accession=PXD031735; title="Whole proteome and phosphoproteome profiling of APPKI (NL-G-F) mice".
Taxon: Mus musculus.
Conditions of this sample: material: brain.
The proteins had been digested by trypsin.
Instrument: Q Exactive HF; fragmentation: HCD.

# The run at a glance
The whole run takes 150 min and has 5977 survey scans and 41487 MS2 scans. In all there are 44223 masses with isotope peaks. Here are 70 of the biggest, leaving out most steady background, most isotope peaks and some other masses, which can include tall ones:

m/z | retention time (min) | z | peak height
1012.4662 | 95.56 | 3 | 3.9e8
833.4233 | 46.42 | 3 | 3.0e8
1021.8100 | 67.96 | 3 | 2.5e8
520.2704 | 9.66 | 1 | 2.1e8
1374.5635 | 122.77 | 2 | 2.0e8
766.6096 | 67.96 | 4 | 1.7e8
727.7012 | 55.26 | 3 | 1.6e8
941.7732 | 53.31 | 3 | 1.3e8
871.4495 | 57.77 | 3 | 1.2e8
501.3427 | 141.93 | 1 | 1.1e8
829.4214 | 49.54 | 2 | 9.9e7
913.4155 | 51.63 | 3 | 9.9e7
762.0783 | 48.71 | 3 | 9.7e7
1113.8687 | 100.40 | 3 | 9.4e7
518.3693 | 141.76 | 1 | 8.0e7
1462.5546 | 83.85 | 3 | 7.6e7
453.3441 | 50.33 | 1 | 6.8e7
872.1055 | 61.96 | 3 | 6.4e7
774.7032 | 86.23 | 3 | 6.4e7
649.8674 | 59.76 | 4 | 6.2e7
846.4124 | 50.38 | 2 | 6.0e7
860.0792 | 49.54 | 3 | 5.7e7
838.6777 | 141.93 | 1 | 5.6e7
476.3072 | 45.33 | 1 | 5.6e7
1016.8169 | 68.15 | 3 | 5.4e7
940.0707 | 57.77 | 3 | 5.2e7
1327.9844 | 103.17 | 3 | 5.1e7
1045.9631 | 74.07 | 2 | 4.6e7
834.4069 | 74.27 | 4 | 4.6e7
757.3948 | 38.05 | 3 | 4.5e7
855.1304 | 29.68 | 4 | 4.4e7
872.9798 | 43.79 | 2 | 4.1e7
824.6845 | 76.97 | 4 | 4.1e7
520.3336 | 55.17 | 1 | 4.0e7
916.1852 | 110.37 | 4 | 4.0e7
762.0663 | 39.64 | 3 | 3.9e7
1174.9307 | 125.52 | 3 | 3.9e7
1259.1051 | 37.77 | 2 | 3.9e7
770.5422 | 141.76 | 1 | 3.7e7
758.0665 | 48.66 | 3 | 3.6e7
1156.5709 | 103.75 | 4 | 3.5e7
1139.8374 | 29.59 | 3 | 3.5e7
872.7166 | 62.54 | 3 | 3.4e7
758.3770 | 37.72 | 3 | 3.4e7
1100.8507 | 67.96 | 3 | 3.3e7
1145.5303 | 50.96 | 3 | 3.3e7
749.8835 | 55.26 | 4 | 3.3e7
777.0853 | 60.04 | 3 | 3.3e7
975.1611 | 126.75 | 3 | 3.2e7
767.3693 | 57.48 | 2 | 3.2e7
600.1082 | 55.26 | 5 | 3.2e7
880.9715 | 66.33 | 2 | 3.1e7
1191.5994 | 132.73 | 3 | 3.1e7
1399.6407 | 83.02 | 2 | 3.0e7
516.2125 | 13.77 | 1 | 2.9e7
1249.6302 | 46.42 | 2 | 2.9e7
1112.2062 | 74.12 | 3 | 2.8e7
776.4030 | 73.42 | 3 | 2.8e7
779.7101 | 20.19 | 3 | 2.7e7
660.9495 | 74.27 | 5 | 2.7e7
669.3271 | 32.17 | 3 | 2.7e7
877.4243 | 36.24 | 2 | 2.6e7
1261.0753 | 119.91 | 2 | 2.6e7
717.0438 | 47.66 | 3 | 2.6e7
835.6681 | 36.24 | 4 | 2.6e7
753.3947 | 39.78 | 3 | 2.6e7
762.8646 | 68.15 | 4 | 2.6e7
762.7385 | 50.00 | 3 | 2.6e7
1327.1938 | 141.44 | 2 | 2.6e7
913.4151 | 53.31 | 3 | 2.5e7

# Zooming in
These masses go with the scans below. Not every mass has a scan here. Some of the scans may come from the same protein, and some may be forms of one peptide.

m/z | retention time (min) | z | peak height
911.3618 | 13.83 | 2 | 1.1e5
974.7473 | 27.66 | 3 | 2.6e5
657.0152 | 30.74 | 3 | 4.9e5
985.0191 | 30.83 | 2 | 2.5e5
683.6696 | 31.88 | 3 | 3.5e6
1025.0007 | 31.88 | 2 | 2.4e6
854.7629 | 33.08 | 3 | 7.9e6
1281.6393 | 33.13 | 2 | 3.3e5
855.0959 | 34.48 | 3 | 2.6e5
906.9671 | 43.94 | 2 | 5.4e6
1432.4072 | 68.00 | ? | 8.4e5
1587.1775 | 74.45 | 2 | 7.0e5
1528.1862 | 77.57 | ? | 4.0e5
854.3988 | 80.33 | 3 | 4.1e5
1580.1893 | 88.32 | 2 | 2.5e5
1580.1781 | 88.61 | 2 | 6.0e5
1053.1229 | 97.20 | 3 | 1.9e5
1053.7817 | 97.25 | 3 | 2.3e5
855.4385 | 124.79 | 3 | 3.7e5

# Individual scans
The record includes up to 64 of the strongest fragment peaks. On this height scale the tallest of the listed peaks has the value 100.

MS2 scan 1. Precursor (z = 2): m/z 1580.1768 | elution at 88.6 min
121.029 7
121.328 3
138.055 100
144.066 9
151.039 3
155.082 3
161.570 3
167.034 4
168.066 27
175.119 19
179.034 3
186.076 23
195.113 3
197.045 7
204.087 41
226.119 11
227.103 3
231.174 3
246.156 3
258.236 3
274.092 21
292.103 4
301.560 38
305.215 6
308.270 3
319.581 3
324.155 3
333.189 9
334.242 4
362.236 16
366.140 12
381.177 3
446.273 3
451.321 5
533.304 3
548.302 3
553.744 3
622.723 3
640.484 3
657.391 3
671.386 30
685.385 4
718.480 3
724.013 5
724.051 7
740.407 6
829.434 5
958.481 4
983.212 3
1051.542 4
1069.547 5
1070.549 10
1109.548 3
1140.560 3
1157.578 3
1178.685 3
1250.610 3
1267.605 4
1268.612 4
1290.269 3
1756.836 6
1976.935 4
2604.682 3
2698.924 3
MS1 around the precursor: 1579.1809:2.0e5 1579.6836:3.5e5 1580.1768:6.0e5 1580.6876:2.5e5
Best match: [TMTpro]-GPPEGSETM[Oxidation]PYIDES[Phospho]PTMS[Phospho]PQLSAR selected as M+2 (fair, 65%); or [TMTpro]-GPPEGSET[Phospho]M[Oxidation]PYIDESPTMS[Phospho]PQLSAR selected as M+2 (speculative, 15%); or [TMTpro]-GPPEGSETM[Oxidation]PY[Phospho]IDESPTMS[Phospho]PQLSAR selected as M+2 (speculative, 5%); or anything else (speculative, 15%)
Same sequence; the site is what is uncertain.
From: Active breakpoint cluster region-related protein (Abr, Q5SSL4)
Annotation (top candidate): y(6)+ 671.39, y(1)+ 175.12, b(1)+ 362.24, y(10)-H3PO4+ 13C 1070.55, y(3)+ 333.19, y(7)-H3PO4+ 740.41, whole tag 305.22, y(10)-H3PO4+ 1069.55, b(6)+ 829.43, b(4)+ 685.39, b(7)+ 958.48, a(1)+ 334.24, a(4)+ 657.39, y(4)+ 446.27, y(2)+ 246.16

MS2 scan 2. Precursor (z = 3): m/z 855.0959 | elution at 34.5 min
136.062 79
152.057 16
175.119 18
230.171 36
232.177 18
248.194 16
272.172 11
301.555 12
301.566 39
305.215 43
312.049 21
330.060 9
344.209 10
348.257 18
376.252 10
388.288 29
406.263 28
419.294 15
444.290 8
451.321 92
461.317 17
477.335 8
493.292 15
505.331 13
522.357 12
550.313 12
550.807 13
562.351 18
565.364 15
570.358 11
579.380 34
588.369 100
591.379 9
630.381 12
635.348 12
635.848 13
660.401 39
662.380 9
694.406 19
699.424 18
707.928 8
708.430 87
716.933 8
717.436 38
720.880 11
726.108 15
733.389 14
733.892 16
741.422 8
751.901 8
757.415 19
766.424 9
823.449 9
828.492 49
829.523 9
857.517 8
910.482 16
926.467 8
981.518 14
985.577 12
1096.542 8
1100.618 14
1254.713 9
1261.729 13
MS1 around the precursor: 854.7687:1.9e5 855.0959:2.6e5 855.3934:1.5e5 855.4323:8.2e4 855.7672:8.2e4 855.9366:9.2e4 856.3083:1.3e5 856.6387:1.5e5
Best match: [TMTpro]-RPEAVQNTS[Phospho]VDASEDQK[TMTpro] selected as M+1 (tentative, 60%); or [TMTpro]-RPEAVQNT[Phospho]SVDASEDQK[TMTpro] selected as M+1 (speculative, 35%)
Same sequence; the site is what is uncertain.
From: cGMP-dependent 3',5'-cyclic phosphodiesterase (Pde2a, Q922S4)
Annotation (top candidate): y(1)+ 451.32, whole tag 305.22, y(2)+ 579.38, y(3)+ 694.41, y(2)-NH3+ 562.35, b(1)+ 461.32, y(5)+ 910.48, b(6)++ 493.29, y(6)+ 981.52, b(9)-H3PO4++ 13C 635.85, b(7)++ 550.31, b(9)-H3PO4++ 635.35, b(6)+ 985.58, b(3)++ 344.21, y(4)+ 823.45, a(5)+ 829.52, b(4)-NH3+ 741.42, b(5)+ 857.52, y(7)+ 1096.54

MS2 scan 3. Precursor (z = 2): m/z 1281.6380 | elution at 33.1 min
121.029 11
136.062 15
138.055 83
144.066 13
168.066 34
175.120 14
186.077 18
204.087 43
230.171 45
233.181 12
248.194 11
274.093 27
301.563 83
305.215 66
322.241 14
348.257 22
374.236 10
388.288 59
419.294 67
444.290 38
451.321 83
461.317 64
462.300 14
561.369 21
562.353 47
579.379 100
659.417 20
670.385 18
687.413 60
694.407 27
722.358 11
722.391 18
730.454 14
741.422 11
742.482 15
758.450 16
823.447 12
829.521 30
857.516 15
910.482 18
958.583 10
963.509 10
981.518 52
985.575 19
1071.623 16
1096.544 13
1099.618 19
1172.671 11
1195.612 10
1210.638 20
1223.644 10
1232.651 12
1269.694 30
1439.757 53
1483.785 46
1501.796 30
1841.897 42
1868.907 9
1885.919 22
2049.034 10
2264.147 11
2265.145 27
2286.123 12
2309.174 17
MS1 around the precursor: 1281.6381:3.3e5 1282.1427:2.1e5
Best match: [TMTpro]-RPEAVQNTS[Phospho]VDASEDQK[TMTpro] (good, 85%); or [TMTpro]-RPEAVQNT[Phospho]SVDASEDQK[TMTpro] (speculative, 10%)
Same sequence; the site is what is uncertain.
From: cGMP-dependent 3',5'-cyclic phosphodiesterase (Pde2a, Q922S4)
Annotation (top candidate): y(2)+ 579.38, y(1)+ 451.32, whole tag 305.22, b(1)+ 461.32, b(3)+ 687.41, y(6)+ 981.52, y(2)-NH3+ 562.35, b(11)-H3PO4+ 1483.79, a(5)+ 829.52, b(9)-H3PO4+ 1269.69, y(3)+ 694.41, b(15)-H3PO4+ 1885.92, y(2)-H2O+ 561.37, a(3)+ 659.42, b(6)+ 985.58, b(7)+ 1099.62, b(3)-NH3+ 670.39, y(5)+ 910.48, b(4)+ 758.45, a(7)+ 1071.62, b(5)+ 857.52, a(4)+ 730.45, y(7)+ 1096.54, p-H3PO4++ 1232.65, y(4)+ 823.45, b(4)-NH3+ 741.42, y(8)+ 1195.61, y(6)-H2O+ 963.51

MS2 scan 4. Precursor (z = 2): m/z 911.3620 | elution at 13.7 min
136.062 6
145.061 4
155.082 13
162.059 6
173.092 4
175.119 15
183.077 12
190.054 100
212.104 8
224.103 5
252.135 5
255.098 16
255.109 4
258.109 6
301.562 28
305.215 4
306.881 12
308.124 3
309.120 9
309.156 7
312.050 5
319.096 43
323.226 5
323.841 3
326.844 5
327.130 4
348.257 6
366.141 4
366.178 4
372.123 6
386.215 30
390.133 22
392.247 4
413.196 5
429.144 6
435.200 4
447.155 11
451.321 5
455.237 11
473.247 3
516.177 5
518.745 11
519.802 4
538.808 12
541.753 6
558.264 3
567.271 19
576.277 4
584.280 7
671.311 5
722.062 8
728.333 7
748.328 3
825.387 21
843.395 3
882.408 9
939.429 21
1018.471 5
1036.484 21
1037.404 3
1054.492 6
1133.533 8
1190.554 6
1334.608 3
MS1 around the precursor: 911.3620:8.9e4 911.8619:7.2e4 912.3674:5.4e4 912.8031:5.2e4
Best match: [Acetyl]-M[Oxidation]EAGSGPPGGPGSES[Phospho]PNR (good, 90%); or [Acetyl]-M[Oxidation]EAGSGPPGGPGS[Phospho]ESPNR (speculative, 10%)
Same sequence; the site is what is uncertain.
From: IQ motif and SEC7 domain-containing protein 2 (Iqsec2, Q5DU25)
Annotation (top candidate): b(1)+ 190.05, b(2)+ 319.10, y(3)+ 386.22, b(3)+ 390.13, y(8)-H3PO4+ 825.39, y(11)-H3PO4+ 1036.48, y(10)-H3PO4+ 939.43, y(12)-H3PO4++ 567.27, b(2)-CH4SO+ 255.10, y(1)+ 175.12, int(GP) 155.08, y(11)-H3PO4++ 518.75, y(4)-H3PO4+ 455.24, b(4)+ 447.16, y(9)-H3PO4+ 882.41, y(12)-H3PO4+ 1133.53, int(PN) 212.10, y(5)-H3PO4+ 584.28, int(GPPG) 309.16, y(7)-H3PO4+ 728.33, y(13)-H3PO4+ 1190.55, b(4)-H2O+ 429.14, int(EAG) 258.11, b(3)-H2O+ 372.12, a(1)+ 162.06, int(GPP) 252.14, y(6)-H3PO4+ 671.31, b(5)-H2O+ 516.18, int(PGGPG) 366.18, int(GS) 145.06, y(15)-H3PO4+ 1334.61, y(10)+ 1037.40

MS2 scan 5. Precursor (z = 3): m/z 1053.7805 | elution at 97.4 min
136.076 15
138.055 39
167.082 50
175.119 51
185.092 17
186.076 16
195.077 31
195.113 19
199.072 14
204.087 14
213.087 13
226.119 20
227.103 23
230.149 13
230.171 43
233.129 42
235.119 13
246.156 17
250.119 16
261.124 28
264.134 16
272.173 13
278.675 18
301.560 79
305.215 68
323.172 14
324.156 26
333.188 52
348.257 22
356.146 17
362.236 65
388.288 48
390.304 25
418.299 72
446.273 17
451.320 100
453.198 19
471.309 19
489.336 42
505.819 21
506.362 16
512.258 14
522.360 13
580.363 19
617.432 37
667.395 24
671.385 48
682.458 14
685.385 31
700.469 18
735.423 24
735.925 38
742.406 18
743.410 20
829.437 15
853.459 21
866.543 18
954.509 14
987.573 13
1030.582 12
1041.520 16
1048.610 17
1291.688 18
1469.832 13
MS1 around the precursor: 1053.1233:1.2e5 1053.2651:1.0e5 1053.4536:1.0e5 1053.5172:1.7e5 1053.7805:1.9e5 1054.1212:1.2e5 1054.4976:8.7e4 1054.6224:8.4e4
Best match: [TMTpro]-GPPEGSETM[Oxidation]PYIDES[Phospho]PTMS[Phospho]PQLSAR selected as M+2 (speculative, 25%); or [TMTpro]-GPPEGSET[Phospho]M[Oxidation]PYIDESPTMS[Phospho]PQLSAR selected as M+2 (speculative, 20%); or [TMTpro]-GPPEGSET[Phospho]M[Oxidation]PYIDES[Phospho]PTMSPQLSAR selected as M+2 (speculative, 15%); or [TMTpro]-GPPEGSETM[Oxidation]PYIDESPT[Phospho]MS[Phospho]PQLSAR selected as M+2 (speculative, 5%); or anything else (speculative, 35%)
Same sequence; the site is what is uncertain.
From: Active breakpoint cluster region-related protein (Abr, Q5SSL4), if the peptide is right
Annotation (top candidate): whole tag 305.22, b(1)+ 362.24, y(3)+ 333.19, y(1)+ 175.12, y(6)+ 671.39, b(4)+ 685.39, b(5)+ 13C 743.41, b(5)+ 742.41, y(2)+ 246.16, y(4)+ 446.27, b(8)-H2O+ 1041.52, Imm-Y 136.08, b(6)+ 829.44

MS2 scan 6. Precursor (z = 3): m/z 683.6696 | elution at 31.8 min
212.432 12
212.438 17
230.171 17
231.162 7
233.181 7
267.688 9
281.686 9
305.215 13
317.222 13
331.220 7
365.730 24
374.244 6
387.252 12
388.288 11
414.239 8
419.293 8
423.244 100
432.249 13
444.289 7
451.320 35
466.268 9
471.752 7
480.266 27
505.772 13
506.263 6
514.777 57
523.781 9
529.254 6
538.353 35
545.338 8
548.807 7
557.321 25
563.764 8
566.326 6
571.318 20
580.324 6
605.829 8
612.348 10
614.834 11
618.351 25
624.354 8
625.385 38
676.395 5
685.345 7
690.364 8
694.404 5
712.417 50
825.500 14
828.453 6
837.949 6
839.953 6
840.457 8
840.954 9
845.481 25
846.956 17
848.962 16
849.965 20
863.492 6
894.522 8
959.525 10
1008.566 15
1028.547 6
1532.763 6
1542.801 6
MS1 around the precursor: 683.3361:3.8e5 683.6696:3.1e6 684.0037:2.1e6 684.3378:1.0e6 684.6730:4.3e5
Best match: [TMTpro]-RTVS[Phospho]DNS[Phospho]LSSSK[TMTpro] (firm, 98%)
From: Formin-binding protein 1 (Fnbp1, Q80TY0)
Annotation: b(5)-H3PO4++ 423.24, y(4)+ 712.42, y(3)+ 625.39, y(1)+ 451.32, y(2)+ 538.35, b(6)-H3PO4++ 480.27, b(5)-H3PO4+ 845.48, b(4)-H3PO4++ 365.73, y(7)-H3PO4+ 1008.57, y(5)+ 825.50, whole tag 305.22, b(6)-H3PO4+ 959.53, b(2)++ 281.69, b(7)-H3PO4++ 563.76, b(2)-NH3+ 545.34, y(6)-H3PO4+ 894.52, b(1)++ 231.16, b(3)++ 331.22, b(6)++ 529.25, y(4)-H2O+ 694.40

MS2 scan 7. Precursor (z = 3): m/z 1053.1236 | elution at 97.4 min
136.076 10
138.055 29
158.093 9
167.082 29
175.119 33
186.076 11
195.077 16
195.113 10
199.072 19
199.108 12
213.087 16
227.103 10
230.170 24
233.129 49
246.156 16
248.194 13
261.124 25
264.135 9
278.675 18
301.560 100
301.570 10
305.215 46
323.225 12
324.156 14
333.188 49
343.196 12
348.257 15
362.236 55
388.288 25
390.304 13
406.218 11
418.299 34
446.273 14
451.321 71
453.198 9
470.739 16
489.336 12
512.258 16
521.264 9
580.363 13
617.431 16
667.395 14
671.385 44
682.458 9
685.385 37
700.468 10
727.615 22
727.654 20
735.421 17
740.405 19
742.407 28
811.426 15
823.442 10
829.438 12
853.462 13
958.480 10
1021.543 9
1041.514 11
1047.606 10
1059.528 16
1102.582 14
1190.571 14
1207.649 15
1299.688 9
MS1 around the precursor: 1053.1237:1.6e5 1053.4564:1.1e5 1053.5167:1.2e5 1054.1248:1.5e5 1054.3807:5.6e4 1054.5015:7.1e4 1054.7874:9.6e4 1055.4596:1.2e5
Best match: [TMTpro]-GPPEGSETMPYIDES[Phospho]PTM[Oxidation]S[Phospho]PQLSAR (fair, 65%); or [TMTpro]-GPPEGSETMPYIDESPT[Phospho]M[Oxidation]S[Phospho]PQLSAR (speculative, 15%); or [TMTpro]-GPPEGSETMPY[Phospho]IDESPTM[Oxidation]S[Phospho]PQLSAR (speculative, 15%)
Same sequence; the site is what is uncertain.
From: Active breakpoint cluster region-related protein (Abr, Q5SSL4)
Annotation (top candidate): b(1)+ 362.24, y(3)+ 333.19, whole tag 305.22, y(6)+ 671.39, b(4)+ 685.39, y(1)+ 175.12, b(5)+ 742.41, y(7)-H3PO4+ 740.41, b(8)+ 1059.53, y(2)+ 246.16, b(6)-H2O+ 811.43, y(4)+ 446.27, int(PPE) 324.16, b(9)+ 1190.57, b(6)+ 829.44, b(8)-H2O+ 1041.51, Imm-Y 136.08, b(7)+ 958.48, y(1)-NH3+ 158.09

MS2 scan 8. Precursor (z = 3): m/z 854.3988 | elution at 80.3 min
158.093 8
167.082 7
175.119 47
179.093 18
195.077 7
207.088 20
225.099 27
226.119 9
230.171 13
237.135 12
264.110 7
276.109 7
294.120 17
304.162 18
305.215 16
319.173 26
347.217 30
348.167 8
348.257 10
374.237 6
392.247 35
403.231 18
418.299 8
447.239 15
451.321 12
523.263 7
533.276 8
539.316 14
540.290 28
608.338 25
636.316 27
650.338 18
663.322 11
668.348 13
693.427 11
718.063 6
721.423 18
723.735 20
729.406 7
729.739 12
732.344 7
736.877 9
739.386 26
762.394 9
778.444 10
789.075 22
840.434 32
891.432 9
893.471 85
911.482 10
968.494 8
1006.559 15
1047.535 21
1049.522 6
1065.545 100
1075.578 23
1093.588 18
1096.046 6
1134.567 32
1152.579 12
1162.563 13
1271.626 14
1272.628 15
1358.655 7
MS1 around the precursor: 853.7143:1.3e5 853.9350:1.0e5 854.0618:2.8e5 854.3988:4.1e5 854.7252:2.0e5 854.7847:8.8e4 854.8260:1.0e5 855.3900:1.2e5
Best match: [TMTpro]-SFS[Phospho]LGDLSHS[Phospho]PQTAQHVER selected as M+1 (good, 90%)
From: Coiled-coil domain-containing protein 177 (Ccdc177, Q3UHB8)
Annotation: y(9)+ 1065.55, b(6)-H3PO4+ 893.47, y(1)+ 175.12, b(1)+ 392.25, y(7)+ 840.43, y(10)-H3PO4+ 1134.57, y(4)+ 540.29, y(11)-H3PO4++ 636.32, int(SH) 225.10, y(6)+ 739.39, b(3)-H3PO4+ 608.34, y(9)-H2O+ 1047.54, int(SH-H2O) 207.09, b(4)-H3PO4+ 721.42, b(8)-H3PO4+ 1093.59, y(2)+ 304.16, y(3)+ 403.23, y(5)-H2O+ 650.34, whole tag 305.22, b(7)-H3PO4+ 1006.56, y(11)-H3PO4+ 13C 1272.63, y(11)-H3PO4+ 1271.63, b(2)+ 539.32, y(5)+ 668.35, int(HV) 237.14, int(PQTAQH) 663.32, b(5)-H3PO4+ 778.44, int(PQ) 226.12, y(9)++ 533.28, y(8)+ 968.49, y(1)-NH3+ 158.09, y(12)-H3PO4+ 1358.66, y(4)-NH3+ 523.26

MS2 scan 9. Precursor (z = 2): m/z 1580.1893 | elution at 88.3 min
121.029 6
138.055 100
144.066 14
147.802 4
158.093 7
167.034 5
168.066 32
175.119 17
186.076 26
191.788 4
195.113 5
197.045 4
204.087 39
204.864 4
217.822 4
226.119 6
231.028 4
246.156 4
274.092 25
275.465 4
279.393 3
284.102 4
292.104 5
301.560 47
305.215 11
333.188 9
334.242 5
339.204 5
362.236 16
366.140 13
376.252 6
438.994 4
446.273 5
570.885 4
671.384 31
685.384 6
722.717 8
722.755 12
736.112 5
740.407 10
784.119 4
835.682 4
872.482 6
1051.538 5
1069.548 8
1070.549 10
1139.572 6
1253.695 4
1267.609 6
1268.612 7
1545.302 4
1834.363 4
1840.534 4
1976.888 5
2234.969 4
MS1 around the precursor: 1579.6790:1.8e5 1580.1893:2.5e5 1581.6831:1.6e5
Best match: [TMTpro]-GPPEGSETM[Oxidation]PYIDES[Phospho]PTMS[Phospho]PQLSAR selected as M+2 (tentative, 45%); or [TMTpro]-GPPEGS[Phospho]ETM[Oxidation]PYIDESPTMS[Phospho]PQLSAR selected as M+2 (speculative, 20%); or [TMTpro]-GPPEGSET[Phospho]M[Oxidation]PYIDESPTMS[Phospho]PQLSAR selected as M+2 (speculative, 15%); or [TMTpro]-GPPEGSETM[Oxidation]PY[Phospho]IDESPTMS[Phospho]PQLSAR selected as M+2 (speculative, 5%); or anything else (speculative, 15%)
Same sequence; the site is what is uncertain.
From: Active breakpoint cluster region-related protein (Abr, Q5SSL4)
Annotation (top candidate): y(6)+ 671.38, y(1)+ 175.12, b(1)+ 362.24, whole tag 305.22, y(10)-H3PO4+ 13C 1070.55, y(7)-H3PO4+ 740.41, y(3)+ 333.19, y(10)-H3PO4+ 1069.55, y(1)-NH3+ 158.09, b(4)+ 685.38, y(4)+ 446.27, a(1)+ 334.24, y(2)+ 246.16

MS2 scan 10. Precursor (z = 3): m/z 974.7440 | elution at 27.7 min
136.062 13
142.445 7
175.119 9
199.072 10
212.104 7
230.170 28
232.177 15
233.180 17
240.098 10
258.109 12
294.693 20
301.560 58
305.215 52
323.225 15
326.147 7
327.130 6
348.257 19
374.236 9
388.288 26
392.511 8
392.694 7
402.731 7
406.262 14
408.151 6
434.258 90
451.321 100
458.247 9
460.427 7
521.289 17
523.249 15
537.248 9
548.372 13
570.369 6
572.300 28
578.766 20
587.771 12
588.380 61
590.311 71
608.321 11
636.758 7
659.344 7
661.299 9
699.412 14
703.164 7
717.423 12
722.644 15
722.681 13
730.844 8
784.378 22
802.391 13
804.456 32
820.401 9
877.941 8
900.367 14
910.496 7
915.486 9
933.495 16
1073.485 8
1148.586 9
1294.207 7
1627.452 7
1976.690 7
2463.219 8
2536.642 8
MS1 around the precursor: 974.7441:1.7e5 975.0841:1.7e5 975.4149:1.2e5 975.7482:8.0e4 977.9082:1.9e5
Best match: [TMTpro]-ESS[Phospho]PDGS[Phospho]YTEEQSQESEHK[TMTpro] (speculative, 25%); or [TMTpro]-ESSPDGS[Phospho]Y[Phospho]TEEQSQESEHK[TMTpro] (speculative, 25%); or [TMTpro]-ESSPDGS[Phospho]YT[Phospho]EEQSQESEHK[TMTpro] (speculative, 15%); or [TMTpro]-ESS[Phospho]PDGSY[Phospho]TEEQSQESEHK[TMTpro] (speculative, 15%); or anything else (speculative, 20%)
Same sequence; the site is what is uncertain.
From: a variant or close relative of Formin-binding protein 1 (Fnbp1, Q80TY0), if the peptide is right
Annotation (top candidate): y(1)+ 451.32, b(1)+ 434.26, b(3)-H3PO4+ 590.31, y(2)+ 588.38, whole tag 305.22, y(4)+ 804.46, y(2)++ 294.69, b(2)+ 521.29, y(5)+ 933.50, a(1)+ 406.26, b(5)+ 900.37, y(3)-H2O+ 699.41, b(5)-H3PO4+ 802.39, y(3)+ 717.42, int(EQ) 258.11, int(EQ-H2O) 240.10, y(7)+ 1148.59, y(5)-H2O+ 915.49, y(5)-H2O++ 458.25, y(4)++ 402.73, y(2)-H2O+ 570.37

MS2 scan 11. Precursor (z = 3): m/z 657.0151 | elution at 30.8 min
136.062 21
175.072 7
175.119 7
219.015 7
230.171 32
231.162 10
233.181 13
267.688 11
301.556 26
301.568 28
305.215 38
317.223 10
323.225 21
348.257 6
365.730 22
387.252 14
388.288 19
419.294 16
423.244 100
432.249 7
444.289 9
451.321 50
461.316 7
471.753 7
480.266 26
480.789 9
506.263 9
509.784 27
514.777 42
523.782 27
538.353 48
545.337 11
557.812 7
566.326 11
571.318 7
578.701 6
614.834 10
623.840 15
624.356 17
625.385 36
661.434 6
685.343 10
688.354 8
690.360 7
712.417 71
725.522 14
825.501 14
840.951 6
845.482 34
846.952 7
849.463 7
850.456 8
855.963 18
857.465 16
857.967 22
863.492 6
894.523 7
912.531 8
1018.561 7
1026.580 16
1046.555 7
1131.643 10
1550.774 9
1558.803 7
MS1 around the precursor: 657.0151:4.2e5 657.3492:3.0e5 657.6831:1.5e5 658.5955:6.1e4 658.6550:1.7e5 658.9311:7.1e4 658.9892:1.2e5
Compared with scan 6, this peptide measures about 79.96 Da lighter. Shared peaks include scan 6's b(1)++, y(1)+, y(2)+, y(3)+, y(4)+ and y(5)+.
Best match: [TMTpro]-RTVS[Phospho]DNSLSSSK[TMTpro] (firm, 99%)
From: Formin-binding protein 1 (Fnbp1, Q80TY0)
Annotation: b(5)-H3PO4++ 423.24, y(4)+ 712.42, y(1)+ 451.32, y(2)+ 538.35, whole tag 305.22, y(3)+ 625.39, b(5)-H3PO4+ 845.48, b(7)-H3PO4++ 523.78, b(6)-H3PO4++ 480.27, b(4)-H3PO4++ 365.73, p-H3PO4+++ 624.36, y(7)+ 1026.58, b(9)-H3PO4++ 623.84, y(5)+ 825.50, b(2)-NH3+ 545.34, b(1)++ 231.16, y(6)+ 912.53, b(7)-H3PO4+ 1046.56, b(1)+ 461.32, y(6)-H2O+ 894.52, int(SS) 175.07, b(3)+ 661.43

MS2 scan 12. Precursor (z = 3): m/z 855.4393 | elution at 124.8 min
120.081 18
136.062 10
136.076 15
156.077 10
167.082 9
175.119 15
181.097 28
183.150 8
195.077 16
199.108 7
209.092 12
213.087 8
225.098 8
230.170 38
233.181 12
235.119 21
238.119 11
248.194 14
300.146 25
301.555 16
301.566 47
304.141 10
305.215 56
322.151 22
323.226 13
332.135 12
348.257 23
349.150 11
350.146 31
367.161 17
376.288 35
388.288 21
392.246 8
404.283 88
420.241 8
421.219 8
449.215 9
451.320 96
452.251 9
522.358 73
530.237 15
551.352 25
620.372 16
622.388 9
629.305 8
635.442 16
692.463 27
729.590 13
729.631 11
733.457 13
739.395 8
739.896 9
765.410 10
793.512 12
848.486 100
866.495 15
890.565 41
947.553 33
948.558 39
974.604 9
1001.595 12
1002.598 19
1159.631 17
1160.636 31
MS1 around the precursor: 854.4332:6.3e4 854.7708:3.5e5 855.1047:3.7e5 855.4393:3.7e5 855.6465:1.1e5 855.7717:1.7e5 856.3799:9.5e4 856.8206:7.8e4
Best match: [TMTpro]-VFS[Phospho]LDVPDHPT[Phospho]PTGLAK[TMTpro] selected as M+2 (firm, 99%)
From: Protein phosphatase 1 regulatory subunit 29 (Elfn2, Q68FM6)
Annotation: b(5)-H3PO4+ 848.49, y(1)+ 451.32, b(1)+ 404.28, y(2)+ 522.36, whole tag 305.22, y(6)+ 890.57, b(6)-H3PO4+ 13C 948.56, a(1)+ 376.29, b(6)-H3PO4+ 947.55, int(PDH) 350.15, b(8)-H3PO4+ 13C 1160.64, int(PT-H2O) 181.10, y(4)+ 692.46, b(2)+ 551.35, int(HP) 235.12, Imm-F 120.08, b(8)-H3PO4+ 1159.63, y(3)+ 635.44, b(3)-H3PO4+ 620.37, b(4)-H3PO4+ 733.46, y(5)+ 793.51, int(VPDH) 449.22, int(PD) 213.09, int(PT) 199.11

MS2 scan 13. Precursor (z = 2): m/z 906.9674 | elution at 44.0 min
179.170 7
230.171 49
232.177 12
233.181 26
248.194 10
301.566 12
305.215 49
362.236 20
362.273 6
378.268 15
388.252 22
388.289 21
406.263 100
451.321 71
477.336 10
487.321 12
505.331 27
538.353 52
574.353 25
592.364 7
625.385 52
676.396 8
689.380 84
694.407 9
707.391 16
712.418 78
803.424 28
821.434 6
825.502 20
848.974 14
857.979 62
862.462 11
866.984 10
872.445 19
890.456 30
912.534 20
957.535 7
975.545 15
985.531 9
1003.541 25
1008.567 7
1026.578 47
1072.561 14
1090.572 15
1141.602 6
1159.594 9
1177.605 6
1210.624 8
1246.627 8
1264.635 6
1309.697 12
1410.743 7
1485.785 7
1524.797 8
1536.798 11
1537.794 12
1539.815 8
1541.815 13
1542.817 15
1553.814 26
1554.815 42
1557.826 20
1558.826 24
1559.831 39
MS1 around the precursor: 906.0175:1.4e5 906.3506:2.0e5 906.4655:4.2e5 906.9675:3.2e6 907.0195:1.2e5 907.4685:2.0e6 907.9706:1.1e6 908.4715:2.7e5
Relative to scan 11, the neutral mass is about 156.10 Da lighter. Recurring here: scan 11's y(1)+, y(2)+, y(3)+, y(4)+, y(5)+, y(6)+ and y(7)+. Moved by the same mass: scan 11's b(3)+ to 505.33 (b(2)+ here).
Best match: [TMTpro]-TVS[Phospho]DNSLSSSK[TMTpro] (fair, 70%); or [TMTpro]-TVSDNS[Phospho]LSSSK[TMTpro] (speculative, 30%)
Same sequence; the site is what is uncertain.
From: Formin-binding protein 1 (Fnbp1, Q80TY0)
Annotation (top candidate): b(1)+ 406.26, b(4)-H3PO4+ 689.38, y(4)+ 712.42, y(1)+ 451.32, p-H3PO4++ 857.98, y(3)+ 625.39, y(2)+ 538.35, whole tag 305.22, y(7)+ 1026.58, b(6)-H3PO4+ 890.46, b(5)-H3PO4+ 803.42, b(2)+ 505.33, b(3)-H3PO4+ 574.35, b(7)-H3PO4+ 1003.54, y(6)+ 912.53, y(5)+ 825.50, a(1)+ 378.27, b(8)-H3PO4+ 1090.57, y(10)-H3PO4+ 1309.70, b(2)-H2O+ 487.32, a(2)+ 477.34, y(4)-H2O+ 694.41, y(9)-H3PO4+ 1210.62, y(7)-H2O+ 1008.57, b(9)-H3PO4+ 1177.61, y(8)+ 1141.60, b(10)-H3PO4+ 1264.64

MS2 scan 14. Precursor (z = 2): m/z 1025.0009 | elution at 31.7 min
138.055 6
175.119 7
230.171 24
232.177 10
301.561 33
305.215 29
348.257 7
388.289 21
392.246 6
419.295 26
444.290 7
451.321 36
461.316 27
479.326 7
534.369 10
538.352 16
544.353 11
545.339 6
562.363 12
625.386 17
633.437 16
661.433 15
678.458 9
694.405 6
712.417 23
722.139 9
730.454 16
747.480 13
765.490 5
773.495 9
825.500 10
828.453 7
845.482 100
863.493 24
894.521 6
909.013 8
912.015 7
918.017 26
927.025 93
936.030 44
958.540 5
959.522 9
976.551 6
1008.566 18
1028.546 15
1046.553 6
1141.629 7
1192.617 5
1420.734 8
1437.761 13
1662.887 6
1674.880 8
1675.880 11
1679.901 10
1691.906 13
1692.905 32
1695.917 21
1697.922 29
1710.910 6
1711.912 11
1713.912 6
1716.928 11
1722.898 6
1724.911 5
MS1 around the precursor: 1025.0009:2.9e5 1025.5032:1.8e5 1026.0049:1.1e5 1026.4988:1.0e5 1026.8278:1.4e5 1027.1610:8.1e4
The same neutral mass as scan 6, at another charge and at about the same time. Shared peaks include that scan's y(1)+, y(2)+, y(3)+, y(4)+ and y(5)+.
Best match: [TMTpro]-RTVS[Phospho]DNS[Phospho]LSSSK[TMTpro] (good, 95%)
From: Formin-binding protein 1 (Fnbp1, Q80TY0)
Annotation: b(5)-H3PO4+ 845.48, y(1)+ 451.32, whole tag 305.22, b(1)+ 461.32, y(4)+ 712.42, y(7)-H3PO4+ 1008.57, y(3)+ 625.39, y(2)+ 538.35, a(3)+ 633.44, b(4)-H3PO4+ 730.45, b(3)+ 661.43, b(2)+ 562.36, b(2)-H2O+ 544.35, y(5)+ 825.50, a(2)+ 534.37, b(6)-H3PO4+ 959.52, y(6)-H3PO4+ 894.52, y(4)-H2O+ 694.41, b(2)-NH3+ 545.34

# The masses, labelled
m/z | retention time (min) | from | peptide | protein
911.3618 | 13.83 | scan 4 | [Acetyl]-M[Oxidation]EAGSGPPGGPGSES[Phospho]PNR (site uncertain) | Iqsec2
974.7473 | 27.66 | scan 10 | [TMTpro]-ESS[Phospho]PDGS[Phospho]YTEEQSQESEHK[TMTpro] (only a guess) | a variant or close relative of Fnbp1, if the peptide is right
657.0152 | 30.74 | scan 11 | [TMTpro]-RTVS[Phospho]DNSLSSSK[TMTpro] | Fnbp1
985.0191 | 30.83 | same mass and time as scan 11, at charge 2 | [TMTpro]-RTVS[Phospho]DNSLSSSK[TMTpro] | Fnbp1
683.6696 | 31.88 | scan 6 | [TMTpro]-RTVS[Phospho]DNS[Phospho]LSSSK[TMTpro] | Fnbp1
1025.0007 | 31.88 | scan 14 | [TMTpro]-RTVS[Phospho]DNS[Phospho]LSSSK[TMTpro] | Fnbp1
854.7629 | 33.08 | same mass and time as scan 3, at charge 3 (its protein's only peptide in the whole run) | [TMTpro]-RPEAVQNTS[Phospho]VDASEDQK[TMTpro] (site uncertain) | Pde2a (rests on one peptide)
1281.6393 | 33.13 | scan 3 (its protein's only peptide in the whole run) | [TMTpro]-RPEAVQNTS[Phospho]VDASEDQK[TMTpro] (site uncertain) | Pde2a (rests on one peptide)
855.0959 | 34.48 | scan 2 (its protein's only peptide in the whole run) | [TMTpro]-RPEAVQNTS[Phospho]VDASEDQK[TMTpro] selected as M+1 (site uncertain) | Pde2a (rests on one peptide)
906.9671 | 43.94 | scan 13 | [TMTpro]-TVS[Phospho]DNSLSSSK[TMTpro] (site uncertain) | Fnbp1
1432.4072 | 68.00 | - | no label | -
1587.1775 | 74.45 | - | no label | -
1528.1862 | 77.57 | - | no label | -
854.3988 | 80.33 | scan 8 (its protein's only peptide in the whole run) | [TMTpro]-SFS[Phospho]LGDLSHS[Phospho]PQTAQHVER selected as M+1 | Ccdc177 (rests on one peptide)
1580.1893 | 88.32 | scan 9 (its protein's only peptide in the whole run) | [TMTpro]-GPPEGSETM[Oxidation]PYIDES[Phospho]PTMS[Phospho]PQLSAR selected as M+2 (site uncertain) | Abr (rests on one peptide)
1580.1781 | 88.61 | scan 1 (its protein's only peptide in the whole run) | [TMTpro]-GPPEGSETM[Oxidation]PYIDES[Phospho]PTMS[Phospho]PQLSAR selected as M+2 (site uncertain) | Abr (rests on one peptide)
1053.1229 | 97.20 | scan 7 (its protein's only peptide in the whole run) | [TMTpro]-GPPEGSETMPYIDES[Phospho]PTM[Oxidation]S[Phospho]PQLSAR (site uncertain) | Abr (rests on one peptide)
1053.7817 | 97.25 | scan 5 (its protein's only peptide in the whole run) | [TMTpro]-GPPEGSETM[Oxidation]PYIDES[Phospho]PTMS[Phospho]PQLSAR selected as M+2 (only a guess) | Abr, if the peptide is right (rests on one peptide)
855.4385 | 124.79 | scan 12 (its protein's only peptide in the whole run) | [TMTpro]-VFS[Phospho]LDVPDHPT[Phospho]PTGLAK[TMTpro] selected as M+2 | Elfn2 (rests on one peptide)

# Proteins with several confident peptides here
- Scans 6, 11, 13 and 14: 2 peptides of Formin-binding protein 1 (Fnbp1, Q80TY0). These scans cover residues 293-304 of its 616 residues. Scan 10 may belong here too.